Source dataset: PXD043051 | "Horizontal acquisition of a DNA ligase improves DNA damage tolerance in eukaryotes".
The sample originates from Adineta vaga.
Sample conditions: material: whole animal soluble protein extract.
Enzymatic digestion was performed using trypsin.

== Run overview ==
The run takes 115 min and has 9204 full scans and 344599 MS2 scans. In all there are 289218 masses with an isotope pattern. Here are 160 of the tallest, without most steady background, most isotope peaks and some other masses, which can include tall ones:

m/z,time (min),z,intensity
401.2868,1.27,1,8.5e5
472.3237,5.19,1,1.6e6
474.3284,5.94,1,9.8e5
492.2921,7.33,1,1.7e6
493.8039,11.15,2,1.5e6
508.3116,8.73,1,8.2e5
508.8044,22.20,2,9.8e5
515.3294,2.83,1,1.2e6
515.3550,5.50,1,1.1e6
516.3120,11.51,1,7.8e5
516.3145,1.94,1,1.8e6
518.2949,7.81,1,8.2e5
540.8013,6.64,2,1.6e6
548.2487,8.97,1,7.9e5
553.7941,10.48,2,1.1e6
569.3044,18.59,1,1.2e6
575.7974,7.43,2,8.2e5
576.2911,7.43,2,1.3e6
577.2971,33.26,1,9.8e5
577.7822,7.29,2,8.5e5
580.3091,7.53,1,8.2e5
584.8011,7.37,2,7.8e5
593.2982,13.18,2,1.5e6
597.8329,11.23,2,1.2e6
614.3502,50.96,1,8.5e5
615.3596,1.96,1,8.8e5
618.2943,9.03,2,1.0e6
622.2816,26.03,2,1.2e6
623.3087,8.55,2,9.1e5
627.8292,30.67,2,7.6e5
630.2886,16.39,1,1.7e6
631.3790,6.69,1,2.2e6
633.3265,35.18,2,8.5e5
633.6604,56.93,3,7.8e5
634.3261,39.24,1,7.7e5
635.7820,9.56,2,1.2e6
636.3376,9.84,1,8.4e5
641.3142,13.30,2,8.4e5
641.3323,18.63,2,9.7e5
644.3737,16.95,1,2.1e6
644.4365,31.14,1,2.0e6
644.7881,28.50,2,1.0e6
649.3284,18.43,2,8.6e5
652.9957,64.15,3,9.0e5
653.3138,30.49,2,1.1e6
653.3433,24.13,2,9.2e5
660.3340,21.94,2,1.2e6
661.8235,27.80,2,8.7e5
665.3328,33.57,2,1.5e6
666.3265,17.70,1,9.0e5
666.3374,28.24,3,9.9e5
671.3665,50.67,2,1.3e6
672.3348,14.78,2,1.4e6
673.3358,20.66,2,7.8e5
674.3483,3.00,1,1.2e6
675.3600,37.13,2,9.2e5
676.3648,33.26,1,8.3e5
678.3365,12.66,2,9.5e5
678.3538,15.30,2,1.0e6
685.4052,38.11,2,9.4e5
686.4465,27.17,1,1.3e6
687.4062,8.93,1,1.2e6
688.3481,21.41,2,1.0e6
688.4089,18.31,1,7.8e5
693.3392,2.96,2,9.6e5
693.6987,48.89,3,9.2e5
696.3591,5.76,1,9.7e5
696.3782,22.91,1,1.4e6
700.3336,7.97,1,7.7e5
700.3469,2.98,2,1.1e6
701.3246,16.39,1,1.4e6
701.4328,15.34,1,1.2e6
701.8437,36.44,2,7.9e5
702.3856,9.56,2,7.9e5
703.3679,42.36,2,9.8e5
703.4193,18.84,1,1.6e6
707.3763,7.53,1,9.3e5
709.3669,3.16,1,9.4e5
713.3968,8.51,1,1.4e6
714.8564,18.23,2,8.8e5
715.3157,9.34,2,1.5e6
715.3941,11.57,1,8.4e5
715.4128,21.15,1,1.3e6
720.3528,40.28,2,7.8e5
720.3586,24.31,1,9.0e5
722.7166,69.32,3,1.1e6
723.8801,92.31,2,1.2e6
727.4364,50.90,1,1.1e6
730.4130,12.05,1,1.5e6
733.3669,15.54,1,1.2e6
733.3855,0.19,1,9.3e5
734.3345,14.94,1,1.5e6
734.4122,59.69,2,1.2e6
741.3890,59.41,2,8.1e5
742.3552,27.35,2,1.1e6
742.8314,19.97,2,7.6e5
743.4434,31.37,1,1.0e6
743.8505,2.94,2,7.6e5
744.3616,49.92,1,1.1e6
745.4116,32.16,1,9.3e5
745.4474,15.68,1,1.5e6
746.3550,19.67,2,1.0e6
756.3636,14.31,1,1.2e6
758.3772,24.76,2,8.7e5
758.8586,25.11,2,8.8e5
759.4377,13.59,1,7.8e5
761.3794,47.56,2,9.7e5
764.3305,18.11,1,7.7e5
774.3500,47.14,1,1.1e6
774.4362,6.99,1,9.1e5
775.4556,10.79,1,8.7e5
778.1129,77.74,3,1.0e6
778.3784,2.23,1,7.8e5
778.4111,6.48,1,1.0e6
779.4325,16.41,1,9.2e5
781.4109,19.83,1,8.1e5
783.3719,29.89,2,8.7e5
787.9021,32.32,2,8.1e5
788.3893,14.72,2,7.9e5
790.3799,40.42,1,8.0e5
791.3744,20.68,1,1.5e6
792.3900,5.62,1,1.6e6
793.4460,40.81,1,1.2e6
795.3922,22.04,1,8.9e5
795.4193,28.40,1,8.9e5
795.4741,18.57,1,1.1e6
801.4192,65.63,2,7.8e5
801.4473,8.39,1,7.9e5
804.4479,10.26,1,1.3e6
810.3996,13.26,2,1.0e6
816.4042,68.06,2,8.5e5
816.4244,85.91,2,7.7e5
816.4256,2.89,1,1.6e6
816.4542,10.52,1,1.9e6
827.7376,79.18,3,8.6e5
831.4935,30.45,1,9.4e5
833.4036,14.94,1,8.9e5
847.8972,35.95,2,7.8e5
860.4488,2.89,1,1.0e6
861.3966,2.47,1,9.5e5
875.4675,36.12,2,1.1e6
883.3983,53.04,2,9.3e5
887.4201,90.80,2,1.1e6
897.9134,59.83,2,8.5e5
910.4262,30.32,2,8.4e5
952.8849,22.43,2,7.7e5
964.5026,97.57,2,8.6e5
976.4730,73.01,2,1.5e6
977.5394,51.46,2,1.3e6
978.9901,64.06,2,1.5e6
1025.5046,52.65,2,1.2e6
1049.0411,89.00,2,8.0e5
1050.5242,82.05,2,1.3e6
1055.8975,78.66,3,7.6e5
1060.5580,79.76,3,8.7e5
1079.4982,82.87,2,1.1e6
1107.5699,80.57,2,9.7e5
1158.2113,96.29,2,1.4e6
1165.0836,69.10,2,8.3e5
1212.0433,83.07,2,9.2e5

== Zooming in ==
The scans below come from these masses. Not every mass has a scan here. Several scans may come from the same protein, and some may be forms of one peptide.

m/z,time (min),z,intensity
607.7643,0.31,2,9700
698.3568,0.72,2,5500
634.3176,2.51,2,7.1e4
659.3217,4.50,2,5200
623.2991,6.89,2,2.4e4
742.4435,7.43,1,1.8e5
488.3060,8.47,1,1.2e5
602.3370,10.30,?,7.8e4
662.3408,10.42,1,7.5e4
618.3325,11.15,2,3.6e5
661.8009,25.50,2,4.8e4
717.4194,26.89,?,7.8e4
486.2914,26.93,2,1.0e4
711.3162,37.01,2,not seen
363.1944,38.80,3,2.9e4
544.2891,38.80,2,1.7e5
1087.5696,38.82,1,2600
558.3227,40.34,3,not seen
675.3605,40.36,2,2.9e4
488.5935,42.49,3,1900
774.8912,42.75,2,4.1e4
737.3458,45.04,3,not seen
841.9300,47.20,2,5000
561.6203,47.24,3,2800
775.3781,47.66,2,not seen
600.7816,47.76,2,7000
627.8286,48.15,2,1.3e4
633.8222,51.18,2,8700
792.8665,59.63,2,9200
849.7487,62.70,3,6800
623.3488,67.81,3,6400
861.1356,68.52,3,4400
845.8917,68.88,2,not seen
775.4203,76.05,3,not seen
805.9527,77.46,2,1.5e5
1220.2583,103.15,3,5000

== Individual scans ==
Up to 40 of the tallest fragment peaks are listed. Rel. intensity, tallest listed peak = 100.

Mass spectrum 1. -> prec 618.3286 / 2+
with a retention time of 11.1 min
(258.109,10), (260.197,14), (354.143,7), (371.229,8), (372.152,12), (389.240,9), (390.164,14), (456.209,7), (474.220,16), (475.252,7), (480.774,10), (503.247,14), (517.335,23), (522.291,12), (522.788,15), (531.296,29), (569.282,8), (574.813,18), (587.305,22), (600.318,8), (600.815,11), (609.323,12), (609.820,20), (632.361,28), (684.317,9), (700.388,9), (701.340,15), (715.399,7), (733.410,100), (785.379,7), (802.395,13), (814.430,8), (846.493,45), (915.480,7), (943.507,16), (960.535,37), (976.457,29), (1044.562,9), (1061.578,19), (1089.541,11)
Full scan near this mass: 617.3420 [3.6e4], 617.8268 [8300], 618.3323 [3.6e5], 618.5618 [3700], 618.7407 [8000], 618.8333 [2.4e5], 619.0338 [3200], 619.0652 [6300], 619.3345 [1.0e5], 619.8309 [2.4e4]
Assignment: unassigned

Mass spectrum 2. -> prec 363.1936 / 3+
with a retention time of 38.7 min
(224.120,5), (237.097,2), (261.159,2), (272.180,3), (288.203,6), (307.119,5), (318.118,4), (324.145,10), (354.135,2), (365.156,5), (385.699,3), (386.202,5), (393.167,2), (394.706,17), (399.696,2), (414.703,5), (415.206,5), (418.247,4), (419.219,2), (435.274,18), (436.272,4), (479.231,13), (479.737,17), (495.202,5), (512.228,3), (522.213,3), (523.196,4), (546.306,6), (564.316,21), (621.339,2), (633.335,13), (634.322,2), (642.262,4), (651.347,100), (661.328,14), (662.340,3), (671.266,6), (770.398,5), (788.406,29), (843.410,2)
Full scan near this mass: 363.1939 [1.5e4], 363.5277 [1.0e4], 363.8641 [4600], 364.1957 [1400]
Assignment: LWHSEFIR (prob. 99%)
Protein: EF-hand domain-containing protein (EDS130_LOCUS20809, A0A814YT80, Adineta ricciae)
Labelled peaks:
mz,ion
261.159,int. FI
288.203,y2
324.145,int. WH
385.699,y6-H2O++
394.706,y6++
418.247,y3-NH3
419.219,b3-H2O
435.274,y3
479.231,y7-NH3++
546.306,y4-H2O
564.316,y4
633.335,y5-H2O
634.322,y5-NH3
651.347,y5
770.398,y6-H2O
788.406,y6

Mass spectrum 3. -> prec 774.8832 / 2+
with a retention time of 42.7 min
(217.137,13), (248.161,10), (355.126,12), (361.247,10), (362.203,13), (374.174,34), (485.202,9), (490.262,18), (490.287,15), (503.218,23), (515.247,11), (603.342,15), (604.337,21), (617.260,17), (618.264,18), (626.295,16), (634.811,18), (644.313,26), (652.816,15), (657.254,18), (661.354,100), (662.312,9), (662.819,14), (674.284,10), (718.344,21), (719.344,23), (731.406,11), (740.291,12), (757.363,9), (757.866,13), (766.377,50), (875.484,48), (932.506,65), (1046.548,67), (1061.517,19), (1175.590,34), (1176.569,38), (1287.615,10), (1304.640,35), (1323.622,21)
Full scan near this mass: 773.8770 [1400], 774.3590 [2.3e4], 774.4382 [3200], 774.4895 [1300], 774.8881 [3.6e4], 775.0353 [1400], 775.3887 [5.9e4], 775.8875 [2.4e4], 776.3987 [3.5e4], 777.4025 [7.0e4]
Assignment: LMEENGTLGNELTK (prob. 99%)
Protein: Uncharacterized protein (EDS130_LOCUS34269, A0A815IWW4, Adineta ricciae)
Labelled peaks:
mz,ion
217.137,a2
248.161,y2
361.247,y3
374.174,b3
485.202,b4-H2O
490.287,y4
503.218,b4
604.337,y5
617.260,b5
652.816,y12++
657.254,b6-NH3
661.354,y6
674.284,b6
718.344,y13++
766.377,precursor-NH3++
875.484,y8
932.506,y9
1046.548,y10
1175.590,y11
1287.615,y12-NH3
1304.640,y12

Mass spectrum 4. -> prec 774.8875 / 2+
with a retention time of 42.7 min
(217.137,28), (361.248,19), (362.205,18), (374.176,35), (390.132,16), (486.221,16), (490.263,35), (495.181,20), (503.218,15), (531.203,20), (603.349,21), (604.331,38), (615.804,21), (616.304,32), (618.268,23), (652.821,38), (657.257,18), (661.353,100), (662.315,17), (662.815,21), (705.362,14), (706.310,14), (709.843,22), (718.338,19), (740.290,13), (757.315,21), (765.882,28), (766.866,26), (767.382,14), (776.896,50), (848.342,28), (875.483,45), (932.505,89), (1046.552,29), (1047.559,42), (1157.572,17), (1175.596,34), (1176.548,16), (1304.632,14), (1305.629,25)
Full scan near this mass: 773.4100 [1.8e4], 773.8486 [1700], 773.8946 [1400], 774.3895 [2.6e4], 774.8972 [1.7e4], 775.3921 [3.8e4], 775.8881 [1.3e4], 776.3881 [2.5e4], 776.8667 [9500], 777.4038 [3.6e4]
The same precursor as scan 3 and at about the same time. Recurring here: that scan's y6, y8, y9, y10, y11, y12, y12++ and y13++.
Assignment: LMEENGTLGNELTK (prob. 99%)
Protein: Uncharacterized protein (EDS130_LOCUS34269, A0A815IWW4, Adineta ricciae)
Labelled peaks:
mz,ion
217.137,a2
361.248,y3
374.176,b3
390.132,int. MEE
503.218,b4
604.331,y5
652.821,y12++
657.257,b6-NH3
661.353,y6
718.338,y13++
757.315,b7-H2O
765.882,precursor-H2O++
875.483,y8
932.505,y9
1046.552,y10
1157.572,y11-H2O
1175.596,y11
1304.632,y12

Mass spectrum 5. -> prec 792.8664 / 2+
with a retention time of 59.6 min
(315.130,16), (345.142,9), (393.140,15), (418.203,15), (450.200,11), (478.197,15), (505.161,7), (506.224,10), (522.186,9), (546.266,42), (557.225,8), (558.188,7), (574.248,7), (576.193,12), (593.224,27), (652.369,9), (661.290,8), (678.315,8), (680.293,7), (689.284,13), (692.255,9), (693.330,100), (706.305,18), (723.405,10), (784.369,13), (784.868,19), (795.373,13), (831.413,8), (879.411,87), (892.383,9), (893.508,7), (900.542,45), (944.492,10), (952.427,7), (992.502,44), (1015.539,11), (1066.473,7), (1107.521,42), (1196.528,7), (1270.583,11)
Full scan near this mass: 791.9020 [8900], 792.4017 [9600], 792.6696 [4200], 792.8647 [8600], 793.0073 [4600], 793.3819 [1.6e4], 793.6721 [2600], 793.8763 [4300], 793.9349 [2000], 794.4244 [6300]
Assignment: AENYDLWFQNER (prob. 90%)
Protein: Uncharacterized protein (EDS130_LOCUS34269, A0A815IWW4, Adineta ricciae)
Labelled peaks:
mz,ion
315.130,b3
393.140,int. NYD
418.203,y3
450.200,a4
478.197,b4
506.224,int. NYDL
522.186,int. ENYD
546.266,y4
576.193,b5-NH3
593.224,b5
689.284,b6-NH3
693.330,y5
706.305,b6
879.411,y6
892.383,b7
992.502,y7
1107.521,y8
1270.583,y9

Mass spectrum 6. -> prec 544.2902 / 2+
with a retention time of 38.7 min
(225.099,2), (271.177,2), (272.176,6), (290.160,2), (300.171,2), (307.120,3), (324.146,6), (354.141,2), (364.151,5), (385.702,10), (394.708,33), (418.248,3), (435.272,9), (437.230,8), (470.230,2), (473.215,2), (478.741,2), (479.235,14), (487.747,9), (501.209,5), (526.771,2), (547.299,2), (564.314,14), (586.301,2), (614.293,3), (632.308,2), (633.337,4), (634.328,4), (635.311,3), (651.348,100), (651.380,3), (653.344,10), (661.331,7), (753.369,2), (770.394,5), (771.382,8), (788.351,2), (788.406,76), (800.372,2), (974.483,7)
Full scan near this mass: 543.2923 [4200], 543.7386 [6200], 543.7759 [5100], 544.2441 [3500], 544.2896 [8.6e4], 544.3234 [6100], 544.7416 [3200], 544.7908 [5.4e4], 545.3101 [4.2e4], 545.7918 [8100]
Same neutral mass as scan 2, at another charge and at about the same time. Shared peaks include scan 2's y3, y4, y5, y6 and y6++.
Assignment: LWHSEFIR (prob. 99%)
Protein: EF-hand domain-containing protein (EDS130_LOCUS20809, A0A814YT80, Adineta ricciae)
Labelled peaks:
mz,ion
225.099,int. HS
271.177,y2-NH3
272.176,a2
300.171,b2
324.146,int. WH
354.141,int. HSE
364.151,int. SEF
385.702,y6-H2O++
394.708,y6++
418.248,y3-NH3
435.272,y3
437.230,b3
478.741,y7-H2O++
479.235,y7-NH3++
487.747,y7++
501.209,int. HSEF
564.314,y4
633.337,y5-H2O
651.348,y5
770.394,y6-H2O
771.382,y6-NH3
788.406,y6
800.372,b6
974.483,y7

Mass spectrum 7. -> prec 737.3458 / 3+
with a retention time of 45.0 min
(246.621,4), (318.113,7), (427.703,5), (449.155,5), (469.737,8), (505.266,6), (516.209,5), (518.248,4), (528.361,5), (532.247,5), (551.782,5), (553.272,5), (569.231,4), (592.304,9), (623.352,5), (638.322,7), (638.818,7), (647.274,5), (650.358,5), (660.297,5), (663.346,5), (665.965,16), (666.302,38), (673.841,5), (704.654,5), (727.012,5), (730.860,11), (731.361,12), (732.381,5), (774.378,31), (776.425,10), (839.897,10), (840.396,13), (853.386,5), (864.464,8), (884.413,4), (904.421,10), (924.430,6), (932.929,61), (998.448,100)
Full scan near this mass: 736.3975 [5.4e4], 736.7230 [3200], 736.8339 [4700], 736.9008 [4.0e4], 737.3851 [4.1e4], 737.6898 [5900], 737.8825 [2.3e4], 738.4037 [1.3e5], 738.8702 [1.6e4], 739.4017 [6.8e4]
Assignment: TLMGEMSNASSTHSLASVGSSR (prob. 99%)
Protein: TOG domain-containing protein (EDS130_LOCUS8406, A0A813XLU1, Adineta ricciae)
Labelled peaks:
mz,ion
318.113,int. MGE
449.155,int. MGEM
505.266,y5
532.247,b5
592.304,y6
638.322,y13++
638.818,y13++ 13C
663.346,y7
665.965,y20+++
673.841,y14++
730.860,y15++
731.361,y15++ 13C
774.378,y16++
776.425,y8
839.897,y17++
840.396,y17++ 13C
853.386,b17++
904.421,y18++
924.430,y19-NH3++
932.929,y19++
998.448,y20++

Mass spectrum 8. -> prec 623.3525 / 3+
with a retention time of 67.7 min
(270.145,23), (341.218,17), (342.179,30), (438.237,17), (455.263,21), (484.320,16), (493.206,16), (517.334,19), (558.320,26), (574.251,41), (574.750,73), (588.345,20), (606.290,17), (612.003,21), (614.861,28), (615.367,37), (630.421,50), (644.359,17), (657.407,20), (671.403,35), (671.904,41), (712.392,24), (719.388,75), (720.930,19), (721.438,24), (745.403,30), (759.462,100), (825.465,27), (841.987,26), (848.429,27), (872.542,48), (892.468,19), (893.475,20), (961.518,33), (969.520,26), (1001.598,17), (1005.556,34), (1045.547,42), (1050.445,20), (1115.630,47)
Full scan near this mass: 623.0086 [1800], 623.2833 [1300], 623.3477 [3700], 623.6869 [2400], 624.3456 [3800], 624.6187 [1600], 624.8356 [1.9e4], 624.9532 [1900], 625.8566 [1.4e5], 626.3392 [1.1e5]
Assignment: GQNQVLINELELLKEK (prob. 99%)
Protein: Uncharacterized protein (EDS130_LOCUS34269, A0A815IWW4, Adineta ricciae)
Labelled peaks:
mz,ion
341.218,int. QVL
342.179,int. NQV
455.263,int. NQVL
517.334,y4
558.320,y9++
614.861,y10++
615.367,y10++ 13C
630.421,y5
671.403,y11++
671.904,y11++ 13C
720.930,y12++
721.438,y12++ 13C
759.462,y6
841.987,y14++
872.542,y7
1001.598,y8
1115.630,y9

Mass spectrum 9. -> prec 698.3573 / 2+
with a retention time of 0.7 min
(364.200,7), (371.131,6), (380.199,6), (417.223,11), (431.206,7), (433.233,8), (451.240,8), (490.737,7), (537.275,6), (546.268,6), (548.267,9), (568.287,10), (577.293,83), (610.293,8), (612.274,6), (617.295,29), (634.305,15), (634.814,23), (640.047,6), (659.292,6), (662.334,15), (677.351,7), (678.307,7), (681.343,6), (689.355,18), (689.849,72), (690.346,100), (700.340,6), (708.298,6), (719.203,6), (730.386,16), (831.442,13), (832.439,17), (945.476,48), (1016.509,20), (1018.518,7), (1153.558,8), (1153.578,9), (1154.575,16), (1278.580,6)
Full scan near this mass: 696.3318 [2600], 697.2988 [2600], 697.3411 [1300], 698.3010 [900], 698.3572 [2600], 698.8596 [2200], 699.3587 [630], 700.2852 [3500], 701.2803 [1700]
Assignment: KNHANTLAENQR (prob. 99%)
Protein: Uncharacterized protein (EDS130_LOCUS34269, A0A815IWW4, Adineta ricciae)
Labelled peaks:
mz,ion
380.199,b3
417.223,y3
433.233,b4-H2O
451.240,b4
546.268,y4
548.267,b5-NH3
568.287,y10-H2O++
577.293,y10++
617.295,y5
634.305,y11++
689.355,precursor-H2O++
689.849,precursor-NH3++
690.346,precursor-NH3++ 13C
730.386,y6
831.442,y7
832.439,b8-H2O
945.476,y8
1016.509,y9
1153.578,y10

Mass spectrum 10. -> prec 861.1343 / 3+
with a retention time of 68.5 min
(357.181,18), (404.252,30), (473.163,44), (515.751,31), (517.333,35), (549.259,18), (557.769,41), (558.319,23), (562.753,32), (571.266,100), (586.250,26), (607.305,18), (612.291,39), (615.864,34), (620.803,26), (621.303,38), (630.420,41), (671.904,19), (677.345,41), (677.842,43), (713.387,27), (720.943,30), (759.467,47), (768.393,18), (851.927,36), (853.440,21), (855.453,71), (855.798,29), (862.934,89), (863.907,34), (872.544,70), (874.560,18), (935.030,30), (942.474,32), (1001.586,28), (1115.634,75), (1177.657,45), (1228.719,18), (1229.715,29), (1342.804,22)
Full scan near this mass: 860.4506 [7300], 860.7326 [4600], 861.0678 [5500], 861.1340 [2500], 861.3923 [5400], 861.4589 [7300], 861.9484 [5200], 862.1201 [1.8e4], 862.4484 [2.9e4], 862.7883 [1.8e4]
Compared with scan 8, the neutral mass is about 713.35 Da heavier. Recurring here: that scan's y4, y5, y6, y7, y8, y9, y9++ and y12++.
Assignment: NNEDLKGQNQVLINELELLKEK (prob. 99%)
Protein: Uncharacterized protein (EDS130_LOCUS34269, A0A815IWW4, Adineta ricciae)
Labelled peaks:
mz,ion
404.252,y3
473.163,b4
517.333,y4
558.319,y9++
562.753,b10-NH3++
571.266,b10++
586.250,b5
612.291,b11-NH3++
620.803,b11++
621.303,b11++ 13C
630.420,y5
677.345,b12++
677.842,b12++ 13C
720.943,y12++
759.467,y6
855.453,precursor-NH3+++
872.544,y7
1001.586,y8
1115.634,y9
1228.719,y10

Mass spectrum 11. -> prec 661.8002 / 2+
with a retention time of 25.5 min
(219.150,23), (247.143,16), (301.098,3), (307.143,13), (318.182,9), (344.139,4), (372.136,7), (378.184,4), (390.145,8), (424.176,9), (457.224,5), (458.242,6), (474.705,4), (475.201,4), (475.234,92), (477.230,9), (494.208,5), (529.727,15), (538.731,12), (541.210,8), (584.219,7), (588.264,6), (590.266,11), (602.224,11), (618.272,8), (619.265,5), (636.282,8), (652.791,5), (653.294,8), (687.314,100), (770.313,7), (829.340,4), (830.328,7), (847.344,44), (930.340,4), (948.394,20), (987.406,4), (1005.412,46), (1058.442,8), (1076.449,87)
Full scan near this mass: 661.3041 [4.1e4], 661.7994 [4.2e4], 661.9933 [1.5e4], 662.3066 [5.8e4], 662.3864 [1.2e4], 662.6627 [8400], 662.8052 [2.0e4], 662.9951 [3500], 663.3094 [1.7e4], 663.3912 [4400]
Assignment: unknown

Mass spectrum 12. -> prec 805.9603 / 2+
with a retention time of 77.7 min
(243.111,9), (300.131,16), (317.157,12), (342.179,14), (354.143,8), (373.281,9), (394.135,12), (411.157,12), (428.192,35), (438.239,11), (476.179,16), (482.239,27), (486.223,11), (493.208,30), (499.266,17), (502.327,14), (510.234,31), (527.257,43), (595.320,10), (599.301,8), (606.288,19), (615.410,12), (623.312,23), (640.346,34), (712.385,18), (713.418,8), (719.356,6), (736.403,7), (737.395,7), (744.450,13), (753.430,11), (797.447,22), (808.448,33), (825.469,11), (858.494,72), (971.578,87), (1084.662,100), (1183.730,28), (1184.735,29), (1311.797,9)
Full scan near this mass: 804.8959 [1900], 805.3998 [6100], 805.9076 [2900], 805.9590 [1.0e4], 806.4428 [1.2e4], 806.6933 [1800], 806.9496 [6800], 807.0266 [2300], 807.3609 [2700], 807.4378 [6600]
Compared with scan 8, this peptide measures about 257.13 Da lighter. Shifted by that mass: that scan's y5 to 373.281 (y3 here), y6 to 502.327 (y4 here), y7 to 615.410 (y5 here), y8 to 744.450 (y6 here), y9 to 858.494 (y7 here).
Assignment: GQNQVLINELELLK (prob. 99%)
Protein: Uncharacterized protein (EDS130_LOCUS34269, A0A815IWW4, Adineta ricciae)
Labelled peaks:
mz,ion
243.111,int. QN
300.131,b3
342.179,int. NQV
373.281,y3
411.157,b4-NH3
428.192,b4
486.223,int. NELE
499.266,a5
502.327,y4
510.234,b5-NH3
527.257,b5
615.410,y5
623.312,b6-NH3
640.346,b6
713.418,y12++
736.403,b7-NH3
744.450,y6
753.430,b7
797.447,precursor-NH3++
858.494,y7
971.578,y8
1084.662,y9
1183.730,y10
1184.735,y10 13C
1311.797,y11

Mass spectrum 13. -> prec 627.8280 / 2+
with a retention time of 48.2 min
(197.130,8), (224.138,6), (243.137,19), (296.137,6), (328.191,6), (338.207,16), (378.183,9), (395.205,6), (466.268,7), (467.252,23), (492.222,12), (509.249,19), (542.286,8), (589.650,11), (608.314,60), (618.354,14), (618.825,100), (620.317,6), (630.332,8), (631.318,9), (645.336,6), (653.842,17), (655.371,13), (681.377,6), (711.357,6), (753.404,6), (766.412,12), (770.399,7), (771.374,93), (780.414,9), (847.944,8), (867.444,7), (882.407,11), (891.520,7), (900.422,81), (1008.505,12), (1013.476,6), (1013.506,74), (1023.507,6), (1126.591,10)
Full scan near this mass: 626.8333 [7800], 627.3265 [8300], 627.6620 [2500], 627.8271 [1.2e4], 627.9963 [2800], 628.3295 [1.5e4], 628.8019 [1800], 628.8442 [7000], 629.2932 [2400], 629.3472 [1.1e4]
Assignment: QLLEYVNGYR (prob. 99%)
Protein: Uncharacterized protein (EDS130_LOCUS34269, A0A815IWW4, Adineta ricciae)
Labelled peaks:
mz,ion
224.138,b2-H2O
338.207,b3-NH3
395.205,y3
466.268,b4-H2O
467.252,b4-NH3
492.222,y4-NH3
509.249,y4
608.314,y5
618.825,precursor-H2O++
771.374,y6
882.407,y7-H2O
900.422,y7
1013.506,y8
1126.591,y9

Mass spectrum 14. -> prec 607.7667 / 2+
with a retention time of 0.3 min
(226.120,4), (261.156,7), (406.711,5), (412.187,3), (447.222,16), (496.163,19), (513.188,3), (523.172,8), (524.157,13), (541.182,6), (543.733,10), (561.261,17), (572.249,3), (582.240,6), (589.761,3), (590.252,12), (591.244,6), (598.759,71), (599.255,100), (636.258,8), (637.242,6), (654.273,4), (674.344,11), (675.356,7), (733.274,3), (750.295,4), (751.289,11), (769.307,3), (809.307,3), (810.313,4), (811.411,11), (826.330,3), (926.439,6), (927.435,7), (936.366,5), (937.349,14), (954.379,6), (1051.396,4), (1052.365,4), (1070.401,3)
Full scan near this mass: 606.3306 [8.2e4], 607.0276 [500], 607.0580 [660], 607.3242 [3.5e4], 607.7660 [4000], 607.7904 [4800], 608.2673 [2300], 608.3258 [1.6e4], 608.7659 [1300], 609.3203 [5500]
Assignment: QC[Carbamidomethyl]DHLNGENK (prob. 99%)
Protein: Uncharacterized protein (EDS130_LOCUS34269, A0A815IWW4, Adineta ricciae)
Labelled peaks:
mz,ion
261.156,y2
447.222,y4
513.188,a4
523.172,b4-H2O
524.157,b4-NH3
541.182,b4
543.733,y9++
561.261,y5
598.759,precursor-H2O++
599.255,precursor-NH3++
636.258,b5-H2O
637.242,b5-NH3
654.273,b5
674.344,y6
750.295,b6-H2O
751.289,b6-NH3
811.411,y7
926.439,y8
927.435,y8 13C
936.366,b8-H2O
937.349,b8-NH3
954.379,b8
1051.396,b9-NH3

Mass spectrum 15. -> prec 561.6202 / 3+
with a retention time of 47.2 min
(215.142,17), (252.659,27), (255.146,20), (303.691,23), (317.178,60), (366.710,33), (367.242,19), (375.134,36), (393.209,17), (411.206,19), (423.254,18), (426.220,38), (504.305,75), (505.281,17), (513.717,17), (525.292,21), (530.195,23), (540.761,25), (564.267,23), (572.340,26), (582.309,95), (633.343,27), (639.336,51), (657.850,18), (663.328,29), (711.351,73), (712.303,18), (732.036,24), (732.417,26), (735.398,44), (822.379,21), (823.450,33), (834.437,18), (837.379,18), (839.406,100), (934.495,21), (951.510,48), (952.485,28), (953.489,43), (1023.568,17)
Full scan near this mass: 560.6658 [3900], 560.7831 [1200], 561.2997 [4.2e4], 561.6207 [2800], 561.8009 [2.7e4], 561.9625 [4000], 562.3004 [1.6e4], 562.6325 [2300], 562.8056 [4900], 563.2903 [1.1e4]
Assignment: ILMENMQALNVNHR (prob. 90%)
Protein: TOG domain-containing protein (EDS130_LOCUS8406, A0A813XLU1, Adineta ricciae)
Labelled peaks:
mz,ion
375.134,int. MEN
426.220,y3
525.292,y4
639.336,y5
663.328,y11++
735.398,y6-NH3
823.450,y7
934.495,y8-NH3
951.510,y8

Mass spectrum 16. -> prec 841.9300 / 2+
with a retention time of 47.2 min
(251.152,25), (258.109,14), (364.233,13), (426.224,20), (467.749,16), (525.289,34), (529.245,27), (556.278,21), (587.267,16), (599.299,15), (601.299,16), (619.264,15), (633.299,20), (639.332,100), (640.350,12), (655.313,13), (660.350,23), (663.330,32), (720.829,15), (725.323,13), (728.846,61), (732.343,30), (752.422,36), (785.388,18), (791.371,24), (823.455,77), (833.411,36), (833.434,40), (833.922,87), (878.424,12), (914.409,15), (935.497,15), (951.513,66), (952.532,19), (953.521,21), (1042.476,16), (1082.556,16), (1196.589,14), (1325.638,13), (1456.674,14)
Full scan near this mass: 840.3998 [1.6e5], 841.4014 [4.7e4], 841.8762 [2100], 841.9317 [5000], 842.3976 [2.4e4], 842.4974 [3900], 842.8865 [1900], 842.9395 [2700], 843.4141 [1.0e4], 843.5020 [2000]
Same neutral mass as scan 15, in a different charge state and at about the same time. The peaks in common include that scan's y3, y4, y5, y7, y8 and y11++.
Assignment: ILMENMQALNVNHR (prob. 99%)
Protein: TOG domain-containing protein (EDS130_LOCUS8406, A0A813XLU1, Adineta ricciae)
Labelled peaks:
mz,ion
426.224,y3
467.749,y8-NH3++
525.289,y4
601.299,b5
639.332,y5
663.330,y11++
728.846,y12++
732.343,b6
752.422,y6
785.388,y13++
823.455,y7
833.411,precursor-NH3++
914.409,b8-NH3
951.513,y8
1082.556,y9
1196.589,y10
1325.638,y11
1456.674,y12

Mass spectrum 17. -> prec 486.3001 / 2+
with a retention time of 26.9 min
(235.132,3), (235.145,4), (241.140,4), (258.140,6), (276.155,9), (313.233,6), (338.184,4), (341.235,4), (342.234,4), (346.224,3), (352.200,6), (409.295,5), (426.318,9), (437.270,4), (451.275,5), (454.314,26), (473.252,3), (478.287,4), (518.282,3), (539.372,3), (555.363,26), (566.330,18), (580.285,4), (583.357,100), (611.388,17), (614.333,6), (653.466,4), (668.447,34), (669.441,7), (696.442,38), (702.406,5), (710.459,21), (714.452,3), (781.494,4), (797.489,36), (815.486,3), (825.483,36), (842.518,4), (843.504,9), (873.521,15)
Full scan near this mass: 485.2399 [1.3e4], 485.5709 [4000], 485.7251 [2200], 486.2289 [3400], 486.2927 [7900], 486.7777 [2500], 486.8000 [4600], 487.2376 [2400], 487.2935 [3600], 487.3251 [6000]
Assignment: RLALELEK (prob. 99%)
Protein: Uncharacterized protein (EDS130_LOCUS34269, A0A815IWW4, Adineta ricciae)
Labelled peaks:
mz,ion
276.155,y2
313.233,a3
426.318,a4
454.314,b4
518.282,y4
555.363,a5
566.330,b5-NH3
583.357,b5
614.333,y5-NH3
668.447,a6
696.442,b6
702.406,y6
797.489,a7
815.486,y7
825.483,b7

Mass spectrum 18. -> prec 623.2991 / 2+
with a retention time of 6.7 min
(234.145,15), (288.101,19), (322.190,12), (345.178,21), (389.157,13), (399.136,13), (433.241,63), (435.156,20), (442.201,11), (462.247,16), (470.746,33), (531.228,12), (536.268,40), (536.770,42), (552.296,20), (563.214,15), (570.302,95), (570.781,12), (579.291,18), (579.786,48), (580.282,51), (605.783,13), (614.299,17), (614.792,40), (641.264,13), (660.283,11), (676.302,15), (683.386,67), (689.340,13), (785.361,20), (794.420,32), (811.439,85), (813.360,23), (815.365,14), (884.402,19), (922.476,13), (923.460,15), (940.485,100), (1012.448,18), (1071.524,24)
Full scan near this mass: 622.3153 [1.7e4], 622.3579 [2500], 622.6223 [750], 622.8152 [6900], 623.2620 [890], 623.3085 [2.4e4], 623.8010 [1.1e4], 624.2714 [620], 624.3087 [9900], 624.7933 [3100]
Assignment: SSMEQLHAQSK (prob. 99%)
Protein: Uncharacterized protein (EDS130_LOCUS34269, A0A815IWW4, Adineta ricciae)
Labelled peaks:
mz,ion
234.145,y2
288.101,b3-H2O
322.190,int. LHA
345.178,y3-NH3
433.241,y4
435.156,b4
470.746,y8++
536.268,y9++
536.770,y9++ 13C
552.296,y5-H2O
563.214,b5
570.302,y5
570.781,y10-H2O++
579.786,y10++
614.299,precursor-H2O++
614.792,precursor-NH3++
676.302,b6
683.386,y6
785.361,a7
794.420,y7-NH3
811.439,y7
813.360,b7
884.402,b8
922.476,y8-H2O
923.460,y8-NH3
940.485,y8
1012.448,b9
1071.524,y9

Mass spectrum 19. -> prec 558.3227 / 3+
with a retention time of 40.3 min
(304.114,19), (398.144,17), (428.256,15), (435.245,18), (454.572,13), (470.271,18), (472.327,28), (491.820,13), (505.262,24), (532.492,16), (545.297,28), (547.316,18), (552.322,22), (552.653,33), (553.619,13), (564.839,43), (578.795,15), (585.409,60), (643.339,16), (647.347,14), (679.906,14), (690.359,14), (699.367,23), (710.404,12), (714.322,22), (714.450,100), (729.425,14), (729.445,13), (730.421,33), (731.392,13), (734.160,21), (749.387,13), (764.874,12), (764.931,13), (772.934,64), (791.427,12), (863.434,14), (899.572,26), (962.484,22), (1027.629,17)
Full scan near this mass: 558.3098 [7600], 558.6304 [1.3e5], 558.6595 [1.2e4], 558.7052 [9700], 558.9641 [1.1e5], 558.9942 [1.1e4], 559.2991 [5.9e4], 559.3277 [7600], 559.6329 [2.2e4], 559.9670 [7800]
Assignment: KSTDLTQK[Carbamidomethyl]ELALLR (prob. 90%)
Protein: EF-hand domain-containing protein (EDS130_LOCUS20809, A0A814YT80, Adineta ricciae)
Labelled peaks:
mz,ion
304.114,int. STD
472.327,y4
545.297,b5
552.322,precursor-H2O+++
552.653,precursor-NH3+++
564.839,y9++
585.409,y5
714.450,y6
729.425,y12++
772.934,y13++
899.572,y7
1027.629,y8

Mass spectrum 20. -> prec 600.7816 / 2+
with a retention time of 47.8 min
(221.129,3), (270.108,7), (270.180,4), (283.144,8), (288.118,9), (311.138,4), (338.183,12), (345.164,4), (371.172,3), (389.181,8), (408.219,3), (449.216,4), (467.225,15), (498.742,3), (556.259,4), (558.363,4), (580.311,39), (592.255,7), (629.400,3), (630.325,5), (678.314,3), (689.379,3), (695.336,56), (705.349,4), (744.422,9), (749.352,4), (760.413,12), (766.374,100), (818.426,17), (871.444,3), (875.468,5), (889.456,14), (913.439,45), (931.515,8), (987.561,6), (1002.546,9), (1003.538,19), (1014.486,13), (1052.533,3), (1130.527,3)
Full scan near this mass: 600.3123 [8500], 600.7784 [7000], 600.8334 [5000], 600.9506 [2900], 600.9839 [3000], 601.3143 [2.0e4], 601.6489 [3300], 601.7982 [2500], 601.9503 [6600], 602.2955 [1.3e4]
Assignment: ADTFADLEYR (prob. 99%)
Protein: Uncharacterized protein (EDS130_LOCUS34269, A0A815IWW4, Adineta ricciae)
Labelled peaks:
mz,ion
270.108,b3-H2O
288.118,b3
338.183,y2
449.216,y3-H2O
467.225,y3
498.742,y8-H2O++
556.259,y9-H2O++
580.311,y4
678.314,y5-NH3
695.336,y5
749.352,y6-NH3
766.374,y6
913.439,y7
1014.486,y8
Another precursor seems to contribute: VVAILLENDSK, charge 2, m/z 600.85; its peaks: b3 270.180, y5 592.255, y7 818.426, y8 931.515, y9 1002.546

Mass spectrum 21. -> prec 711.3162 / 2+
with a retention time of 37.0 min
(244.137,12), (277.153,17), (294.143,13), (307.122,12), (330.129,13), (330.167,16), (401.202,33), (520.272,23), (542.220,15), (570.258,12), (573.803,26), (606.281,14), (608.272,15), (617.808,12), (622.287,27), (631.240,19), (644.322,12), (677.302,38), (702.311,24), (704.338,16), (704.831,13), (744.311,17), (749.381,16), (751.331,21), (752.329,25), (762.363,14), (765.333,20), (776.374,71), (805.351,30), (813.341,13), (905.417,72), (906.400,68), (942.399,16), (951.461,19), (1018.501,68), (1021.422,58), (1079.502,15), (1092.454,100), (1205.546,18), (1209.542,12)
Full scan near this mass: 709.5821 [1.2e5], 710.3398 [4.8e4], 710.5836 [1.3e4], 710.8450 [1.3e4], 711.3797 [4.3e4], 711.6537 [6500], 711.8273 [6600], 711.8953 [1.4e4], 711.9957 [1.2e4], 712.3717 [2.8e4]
Assignment: DTLADTNNDWEK (prob. 90%)
Protein: TOG domain-containing protein (EDS130_LOCUS8406, A0A813XLU1, Adineta ricciae)
Labelled peaks:
mz,ion
330.167,b3
401.202,b4
702.311,precursor-H2O++
805.351,y6
906.400,y7
1021.422,y8
1092.454,y9
1205.546,y10

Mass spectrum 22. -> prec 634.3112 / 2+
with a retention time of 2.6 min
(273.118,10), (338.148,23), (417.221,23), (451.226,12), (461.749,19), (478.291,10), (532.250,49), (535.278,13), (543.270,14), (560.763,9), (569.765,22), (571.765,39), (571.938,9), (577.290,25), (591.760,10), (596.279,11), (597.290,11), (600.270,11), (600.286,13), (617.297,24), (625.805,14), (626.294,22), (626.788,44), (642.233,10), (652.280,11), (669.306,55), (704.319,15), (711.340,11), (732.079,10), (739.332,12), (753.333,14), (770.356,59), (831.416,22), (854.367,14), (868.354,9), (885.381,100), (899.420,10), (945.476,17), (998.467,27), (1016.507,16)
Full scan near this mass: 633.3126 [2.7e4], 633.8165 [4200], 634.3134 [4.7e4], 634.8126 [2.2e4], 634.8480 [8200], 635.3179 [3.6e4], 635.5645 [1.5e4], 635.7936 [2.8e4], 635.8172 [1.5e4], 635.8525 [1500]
Compared with scan 9, this peptide measures about 128.09 Da lighter. Shared peaks include that scan's y3, y5, y8, y9 and y10++.
Assignment: NHANTLAENQR (prob. 95%)
Protein: Uncharacterized protein (EDS130_LOCUS34269, A0A815IWW4, Adineta ricciae)
Labelled peaks:
mz,ion
417.221,y3
577.290,y10++
600.270,y5-NH3
617.297,y5
625.805,precursor-NH3++
831.416,y7
945.476,y8
1016.507,y9

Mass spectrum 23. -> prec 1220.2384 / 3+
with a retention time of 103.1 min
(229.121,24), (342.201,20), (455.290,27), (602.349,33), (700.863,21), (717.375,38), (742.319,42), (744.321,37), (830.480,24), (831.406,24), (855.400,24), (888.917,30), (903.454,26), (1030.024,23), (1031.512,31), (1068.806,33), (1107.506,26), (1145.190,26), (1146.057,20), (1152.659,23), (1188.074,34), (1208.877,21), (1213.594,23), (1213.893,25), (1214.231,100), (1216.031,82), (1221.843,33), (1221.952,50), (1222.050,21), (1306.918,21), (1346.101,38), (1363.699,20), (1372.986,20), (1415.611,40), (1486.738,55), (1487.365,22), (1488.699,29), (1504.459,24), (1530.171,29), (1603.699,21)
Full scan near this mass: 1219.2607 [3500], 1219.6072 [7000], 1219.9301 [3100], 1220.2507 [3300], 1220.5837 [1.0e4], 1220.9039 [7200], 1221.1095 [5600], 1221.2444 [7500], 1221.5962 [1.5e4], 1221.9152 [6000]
Assignment: LDIIFDLWDVSNDSLLDQNELAHLISAMYDR with an aluminium ion in place of three protons (+23.958 Da) (unlocalised) (prob. 40%)
Protein: EF-hand domain-containing protein (EDS130_LOCUS20809, A0A814YT80, Adineta ricciae), if the peptide is right
Labelled peaks:
mz,ion
229.121,b2
342.201,b3
455.290,b4
602.349,b5
700.863,y12-H2O++
717.375,b6
742.319,y6
830.480,b7
855.400,y7
1214.231,precursor-H2O+++

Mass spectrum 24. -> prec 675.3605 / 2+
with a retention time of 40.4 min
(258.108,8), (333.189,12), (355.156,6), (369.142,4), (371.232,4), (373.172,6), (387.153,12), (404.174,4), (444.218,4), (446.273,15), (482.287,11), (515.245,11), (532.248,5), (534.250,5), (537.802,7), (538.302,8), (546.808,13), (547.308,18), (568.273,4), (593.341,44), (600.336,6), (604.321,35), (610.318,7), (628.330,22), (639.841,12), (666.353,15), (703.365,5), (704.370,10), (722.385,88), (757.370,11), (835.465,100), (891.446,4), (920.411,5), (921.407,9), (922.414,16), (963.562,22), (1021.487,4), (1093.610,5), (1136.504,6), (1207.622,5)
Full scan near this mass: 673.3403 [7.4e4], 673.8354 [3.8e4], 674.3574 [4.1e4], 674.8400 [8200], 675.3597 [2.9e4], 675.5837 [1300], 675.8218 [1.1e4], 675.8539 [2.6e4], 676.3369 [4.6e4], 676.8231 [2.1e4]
Assignment: AADEKIEFLTGR (prob. 99%)
Protein: a variant or close relative of Uncharacterized protein (EDS130_LOCUS34269, A0A815IWW4, Adineta ricciae)
Labelled peaks:
mz,ion
258.108,b3
333.189,y3
369.142,b4-H2O
371.232,int. EKI
373.172,int. DEK
387.153,b4
444.218,b8-NH3++
446.273,y4
482.287,y8++
515.245,b5
537.802,y9-H2O++
538.302,y9-NH3++
546.808,y9++
593.341,y5
600.336,a6
604.321,y10++
610.318,b6-H2O
628.330,b6
639.841,y11++
666.353,precursor-H2O++
704.370,y6-H2O
722.385,y6
757.370,b7
835.465,y7
963.562,y8
1207.622,y10

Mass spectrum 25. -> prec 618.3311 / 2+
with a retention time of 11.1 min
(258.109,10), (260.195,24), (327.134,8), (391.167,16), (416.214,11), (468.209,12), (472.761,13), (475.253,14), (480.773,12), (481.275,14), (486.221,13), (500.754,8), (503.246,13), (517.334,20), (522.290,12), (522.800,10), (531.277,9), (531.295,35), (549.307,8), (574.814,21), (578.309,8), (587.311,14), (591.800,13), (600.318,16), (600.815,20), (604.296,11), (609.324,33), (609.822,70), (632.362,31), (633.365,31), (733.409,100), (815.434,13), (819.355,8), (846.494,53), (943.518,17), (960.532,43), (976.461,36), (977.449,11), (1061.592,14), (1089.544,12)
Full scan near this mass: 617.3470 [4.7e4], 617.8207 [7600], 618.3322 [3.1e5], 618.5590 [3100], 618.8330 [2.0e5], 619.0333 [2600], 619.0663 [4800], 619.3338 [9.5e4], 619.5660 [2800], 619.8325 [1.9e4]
Assignment: no peptide assigned

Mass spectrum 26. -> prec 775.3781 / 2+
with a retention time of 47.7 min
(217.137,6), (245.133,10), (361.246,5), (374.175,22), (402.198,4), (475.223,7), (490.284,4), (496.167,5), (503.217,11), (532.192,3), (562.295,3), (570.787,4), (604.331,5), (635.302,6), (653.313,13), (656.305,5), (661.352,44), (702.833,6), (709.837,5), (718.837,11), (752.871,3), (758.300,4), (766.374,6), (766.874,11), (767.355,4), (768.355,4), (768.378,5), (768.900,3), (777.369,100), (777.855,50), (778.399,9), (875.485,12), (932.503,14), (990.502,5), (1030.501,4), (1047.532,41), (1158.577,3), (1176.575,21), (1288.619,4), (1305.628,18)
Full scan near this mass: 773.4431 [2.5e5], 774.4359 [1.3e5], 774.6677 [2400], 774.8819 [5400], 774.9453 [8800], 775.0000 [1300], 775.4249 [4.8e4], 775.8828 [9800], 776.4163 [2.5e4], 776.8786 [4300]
Against scan 4, this peptide measures about 0.98 Da heavier. The peaks in common include that scan's b3, b4, y3, y5, y6, y8 and y9. Shifted by that mass, divided by the ion's charge: scan 4's y10 to 1047.532, y11 to 1176.575, y12 to 1305.628, y12++ to 653.313, y13++ to 718.837.
Assignment: LMEEN[Deamidated]GTLGNELTK (prob. 99%)
Protein: Uncharacterized protein (EDS130_LOCUS34269, A0A815IWW4, Adineta ricciae)
Labelled peaks:
mz,ion
217.137,a2
245.133,b2
361.246,y3
374.175,b3
475.223,a4
490.284,y4
503.217,b4
604.331,y5
653.313,y12++
661.352,y6
718.837,y13++
758.300,b7-H2O
766.374,precursor-H2O++
766.874,precursor-H2O++ 13C
875.485,y8
932.503,y9
1030.501,y10-NH3
1047.532,y10
1176.575,y11
1305.628,y12

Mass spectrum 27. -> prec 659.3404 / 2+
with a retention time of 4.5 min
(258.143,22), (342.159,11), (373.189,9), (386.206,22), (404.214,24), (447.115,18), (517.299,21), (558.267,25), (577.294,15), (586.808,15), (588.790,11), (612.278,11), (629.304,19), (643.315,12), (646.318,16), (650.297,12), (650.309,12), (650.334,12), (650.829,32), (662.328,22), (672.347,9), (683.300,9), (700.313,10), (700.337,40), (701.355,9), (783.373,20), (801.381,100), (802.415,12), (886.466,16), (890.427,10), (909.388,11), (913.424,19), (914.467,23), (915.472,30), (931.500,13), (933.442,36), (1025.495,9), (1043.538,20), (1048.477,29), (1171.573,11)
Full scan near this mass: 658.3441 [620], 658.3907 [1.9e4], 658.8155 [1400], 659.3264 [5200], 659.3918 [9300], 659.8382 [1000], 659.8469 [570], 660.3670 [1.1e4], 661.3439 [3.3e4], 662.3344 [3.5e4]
Assignment: RSEANAATLQEK (prob. 99%)
Protein: Uncharacterized protein (EDS130_LOCUS34269, A0A815IWW4, Adineta ricciae)
Labelled peaks:
mz,ion
258.143,y2-H2O
342.159,b7-NH3++
373.189,b3
386.206,y3-H2O
404.214,y3
517.299,y4
558.267,b5
577.294,b11-H2O++
612.278,b6-NH3
629.304,b6
650.334,precursor-H2O++
650.829,precursor-NH3++
672.347,y6-NH3
683.300,b7-NH3
700.337,b7
783.373,b8-H2O
801.381,b8
914.467,b9
1025.495,b10-NH3
1171.573,b11

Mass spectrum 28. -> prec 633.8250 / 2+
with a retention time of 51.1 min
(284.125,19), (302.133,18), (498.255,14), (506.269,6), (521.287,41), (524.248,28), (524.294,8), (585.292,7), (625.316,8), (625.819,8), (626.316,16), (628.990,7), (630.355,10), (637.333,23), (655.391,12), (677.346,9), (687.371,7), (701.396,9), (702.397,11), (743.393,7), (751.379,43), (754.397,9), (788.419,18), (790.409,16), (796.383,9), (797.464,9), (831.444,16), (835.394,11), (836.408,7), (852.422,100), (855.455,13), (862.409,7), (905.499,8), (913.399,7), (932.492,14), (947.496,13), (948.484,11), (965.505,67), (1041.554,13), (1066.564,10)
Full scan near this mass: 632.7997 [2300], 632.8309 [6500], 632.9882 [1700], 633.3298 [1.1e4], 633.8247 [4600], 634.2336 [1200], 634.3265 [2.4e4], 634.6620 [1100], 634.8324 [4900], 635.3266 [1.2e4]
Assignment: DSVLTNLGYER (prob. 99%)
Protein: Uncharacterized protein (EDS130_LOCUS34269, A0A815IWW4, Adineta ricciae)
Labelled peaks:
mz,ion
284.125,b3-H2O
302.133,b3
498.255,b5-H2O
524.248,y4
625.316,precursor-NH3++
625.819,precursor-NH3++ 13C
637.333,y5
743.393,b7
751.379,y6
835.394,y7-NH3
852.422,y7
947.496,y8-H2O
948.484,y8-NH3
965.505,y8

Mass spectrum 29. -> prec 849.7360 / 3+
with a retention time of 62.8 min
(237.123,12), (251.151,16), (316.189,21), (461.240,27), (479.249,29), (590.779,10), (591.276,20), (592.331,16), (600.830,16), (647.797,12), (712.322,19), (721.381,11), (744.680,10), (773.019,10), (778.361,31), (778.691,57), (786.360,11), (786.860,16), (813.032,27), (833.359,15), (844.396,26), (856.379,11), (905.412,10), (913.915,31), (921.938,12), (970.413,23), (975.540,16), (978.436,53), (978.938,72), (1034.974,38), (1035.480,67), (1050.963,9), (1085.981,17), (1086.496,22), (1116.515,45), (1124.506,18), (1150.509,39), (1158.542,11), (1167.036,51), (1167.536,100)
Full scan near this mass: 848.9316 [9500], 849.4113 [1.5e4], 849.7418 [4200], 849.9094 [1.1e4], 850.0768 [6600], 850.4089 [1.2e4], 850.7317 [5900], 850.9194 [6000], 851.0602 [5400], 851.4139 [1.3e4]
Assignment: TITYLEQQFENPLHSHGFDDR (prob. 99%)
Protein: CBM21 domain-containing protein (XAT740_LOCUS1944, A0A813RGA3, Adineta ricciae)
Labelled peaks:
mz,ion
316.189,b3
461.240,b4-H2O
479.249,b4
590.779,y10++
592.331,b5
647.797,y11++
712.322,y12++
721.381,b6
744.680,y18+++
778.361,y19+++
778.691,y19+++ 13C
833.359,y7
905.412,y15-NH3++
913.915,y15++
970.413,y8
978.436,y16++
978.938,y16++ 13C
1034.974,y17++
1035.480,y17++ 13C
1116.515,y18++
1158.542,y19-NH3++
1167.036,y19++
1167.536,y19++ 13C

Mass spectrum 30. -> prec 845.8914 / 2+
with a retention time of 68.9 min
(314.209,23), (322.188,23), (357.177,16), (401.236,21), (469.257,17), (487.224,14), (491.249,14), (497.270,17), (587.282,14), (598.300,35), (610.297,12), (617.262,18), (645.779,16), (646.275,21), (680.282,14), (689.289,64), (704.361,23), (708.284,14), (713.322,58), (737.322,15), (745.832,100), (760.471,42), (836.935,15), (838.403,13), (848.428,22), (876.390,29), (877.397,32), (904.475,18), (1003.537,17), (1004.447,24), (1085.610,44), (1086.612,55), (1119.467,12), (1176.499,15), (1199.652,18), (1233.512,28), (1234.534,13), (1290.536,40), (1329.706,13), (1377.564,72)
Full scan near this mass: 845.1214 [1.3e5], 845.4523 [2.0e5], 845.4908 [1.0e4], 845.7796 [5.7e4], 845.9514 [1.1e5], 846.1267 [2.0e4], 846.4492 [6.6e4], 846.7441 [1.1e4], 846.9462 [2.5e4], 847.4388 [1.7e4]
Assignment: SIVTGGGDQYDEFFR (prob. 99%)
Protein: TOG domain-containing protein (EDS130_LOCUS8406, A0A813XLU1, Adineta ricciae)
Labelled peaks:
mz,ion
314.209,int. IVT
322.188,y2
401.236,b4
469.257,y3
497.270,b6-H2O
598.300,y4
617.262,y10++
645.779,y11++
646.275,y11++ 13C
713.322,y5
737.322,y13-NH3++
745.832,y13++
876.390,y6
877.397,y6 13C
1004.447,y7
1119.467,y8
1176.499,y9
1233.512,y10
1290.536,y11

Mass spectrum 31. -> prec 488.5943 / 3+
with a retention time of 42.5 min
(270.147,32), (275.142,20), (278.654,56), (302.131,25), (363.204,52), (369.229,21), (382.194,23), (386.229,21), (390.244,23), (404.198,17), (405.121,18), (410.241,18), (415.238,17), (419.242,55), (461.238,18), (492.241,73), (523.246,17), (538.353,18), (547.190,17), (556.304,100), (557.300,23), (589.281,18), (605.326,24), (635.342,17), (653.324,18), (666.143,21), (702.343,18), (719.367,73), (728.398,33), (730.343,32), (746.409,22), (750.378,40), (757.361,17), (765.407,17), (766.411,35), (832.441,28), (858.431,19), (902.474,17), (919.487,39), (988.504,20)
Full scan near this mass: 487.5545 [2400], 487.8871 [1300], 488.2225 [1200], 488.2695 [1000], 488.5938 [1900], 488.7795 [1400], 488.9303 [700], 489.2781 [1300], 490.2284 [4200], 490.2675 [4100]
Assignment: KESLSSLYHMIR (prob. 90%)
Protein: TOG domain-containing protein (EDS130_LOCUS8406, A0A813XLU1, Adineta ricciae)
Labelled peaks:
mz,ion
278.654,y4++
419.242,y3
556.304,y4
702.343,y5-NH3
719.367,y5
832.441,y6
919.487,y7
988.504,y8-H2O

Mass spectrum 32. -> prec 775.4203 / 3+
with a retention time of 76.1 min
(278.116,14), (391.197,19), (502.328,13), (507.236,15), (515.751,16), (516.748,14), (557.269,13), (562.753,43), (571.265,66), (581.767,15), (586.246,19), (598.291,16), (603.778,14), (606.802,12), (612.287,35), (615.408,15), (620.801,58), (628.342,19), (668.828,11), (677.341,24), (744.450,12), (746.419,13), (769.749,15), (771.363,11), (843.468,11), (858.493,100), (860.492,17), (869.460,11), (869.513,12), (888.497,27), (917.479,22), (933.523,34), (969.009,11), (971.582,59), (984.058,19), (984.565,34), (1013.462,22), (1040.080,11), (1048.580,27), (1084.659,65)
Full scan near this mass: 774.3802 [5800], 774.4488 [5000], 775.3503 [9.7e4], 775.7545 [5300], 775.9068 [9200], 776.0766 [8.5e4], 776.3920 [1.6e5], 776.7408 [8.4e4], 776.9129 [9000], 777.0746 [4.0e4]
Relative to scan 10, this peptide measures about 257.14 Da lighter. Shared peaks include scan 10's b5, b10++, b11++ and b12++. Moved by the same mass: scan 10's y6 to 502.328 (y4 here), y7 to 615.408 (y5 here), y8 to 744.450 (y6 here), y9 to 858.493 (y7 here), y10 to 971.582 (y8 here).
Assignment: NNEDLKGQNQVLINELELLK (prob. 99%)
Protein: Uncharacterized protein (EDS130_LOCUS34269, A0A815IWW4, Adineta ricciae)
Labelled peaks:
mz,ion
502.328,y4
507.236,b9++
562.753,b10-NH3++
571.265,b10++
586.246,b5
612.287,b11-NH3++
615.408,y5
620.801,b11++
668.828,b12-NH3++
677.341,b12++
744.450,y6
769.749,precursor-NH3+++
771.363,b7
858.493,y7
971.582,y8
984.058,y17++
984.565,y17++ 13C
1013.462,b9
1048.580,y18++
1084.659,y9

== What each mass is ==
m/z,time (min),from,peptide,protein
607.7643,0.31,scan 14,QC[Carbamidomethyl]DHLNGENK,Uncharacterized protein (A0A815IWW4)
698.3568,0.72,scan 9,KNHANTLAENQR,Uncharacterized protein (A0A815IWW4)
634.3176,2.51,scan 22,NHANTLAENQR,Uncharacterized protein (A0A815IWW4)
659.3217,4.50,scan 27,RSEANAATLQEK,Uncharacterized protein (A0A815IWW4)
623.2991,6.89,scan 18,SSMEQLHAQSK,Uncharacterized protein (A0A815IWW4)
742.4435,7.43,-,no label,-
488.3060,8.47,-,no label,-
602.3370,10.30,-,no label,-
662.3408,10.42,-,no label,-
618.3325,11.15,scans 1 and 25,no label,-
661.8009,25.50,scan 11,no label,-
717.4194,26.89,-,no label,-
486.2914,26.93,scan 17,RLALELEK,Uncharacterized protein (A0A815IWW4)
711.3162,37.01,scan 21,DTLADTNNDWEK,TOG domain-containing protein (A0A813XLU1)
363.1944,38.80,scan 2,LWHSEFIR,EF-hand domain-containing protein (A0A814YT80)
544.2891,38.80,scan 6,LWHSEFIR,EF-hand domain-containing protein (A0A814YT80)
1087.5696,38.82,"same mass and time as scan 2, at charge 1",LWHSEFIR,EF-hand domain-containing protein (A0A814YT80)
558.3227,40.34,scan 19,KSTDLTQK[Carbamidomethyl]ELALLR,EF-hand domain-containing protein (A0A814YT80)
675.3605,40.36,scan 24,AADEKIEFLTGR,a variant or close relative of Uncharacterized protein (A0A815IWW4)
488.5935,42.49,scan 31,KESLSSLYHMIR,TOG domain-containing protein (A0A813XLU1)
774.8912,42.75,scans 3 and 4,LMEENGTLGNELTK,Uncharacterized protein (A0A815IWW4)
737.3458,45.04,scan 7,TLMGEMSNASSTHSLASVGSSR,TOG domain-containing protein (A0A813XLU1)
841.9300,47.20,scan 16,ILMENMQALNVNHR,TOG domain-containing protein (A0A813XLU1)
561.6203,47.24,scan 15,ILMENMQALNVNHR,TOG domain-containing protein (A0A813XLU1)
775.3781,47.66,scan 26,LMEEN[Deamidated]GTLGNELTK,Uncharacterized protein (A0A815IWW4)
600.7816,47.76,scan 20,ADTFADLEYR,Uncharacterized protein (A0A815IWW4)
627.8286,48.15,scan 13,QLLEYVNGYR,Uncharacterized protein (A0A815IWW4)
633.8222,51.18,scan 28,DSVLTNLGYER,Uncharacterized protein (A0A815IWW4)
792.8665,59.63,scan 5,AENYDLWFQNER,Uncharacterized protein (A0A815IWW4)
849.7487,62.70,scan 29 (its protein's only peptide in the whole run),TITYLEQQFENPLHSHGFDDR,CBM21 domain-containing protein (A0A813RGA3) (rests on one peptide)
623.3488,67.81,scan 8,GQNQVLINELELLKEK,Uncharacterized protein (A0A815IWW4)
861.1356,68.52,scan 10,NNEDLKGQNQVLINELELLKEK,Uncharacterized protein (A0A815IWW4)
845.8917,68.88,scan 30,SIVTGGGDQYDEFFR,TOG domain-containing protein (A0A813XLU1)
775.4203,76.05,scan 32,NNEDLKGQNQVLINELELLK,Uncharacterized protein (A0A815IWW4)
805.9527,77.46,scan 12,GQNQVLINELELLK,Uncharacterized protein (A0A815IWW4)
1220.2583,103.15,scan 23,"LDIIFDLWDVSNDSLLDQNELAHLISAMYDR, carrying an aluminium ion in place of three protons (+23.958 Da) at an undetermined site (only a guess)","EF-hand domain-containing protein (A0A814YT80), if the peptide is right"

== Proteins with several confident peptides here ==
- Scans 2, 6 and 19: 2 peptides of EF-hand domain-containing protein (EDS130_LOCUS20809, A0A814YT80, Adineta ricciae). These scans cover residues 11-24 and 36-43 of its 193 residues. Scan 23 may belong here too.
- Scans 3, 4, 5, 8, 9, 10, 12, 13, 14, 17, 18, 20, 22, 24, 26, 27, 28 and 32: 16 peptides of Uncharacterized protein (EDS130_LOCUS34269, A0A815IWW4, Adineta ricciae) or of its close relatives.
- Scans 7, 15, 16, 21, 30 and 31: 5 peptides of TOG domain-containing protein (EDS130_LOCUS8406, A0A813XLU1, Adineta ricciae). These scans cover residues 376-387, 397-411, 582-603, 817-828 and 1069-1082 of its 1392 residues.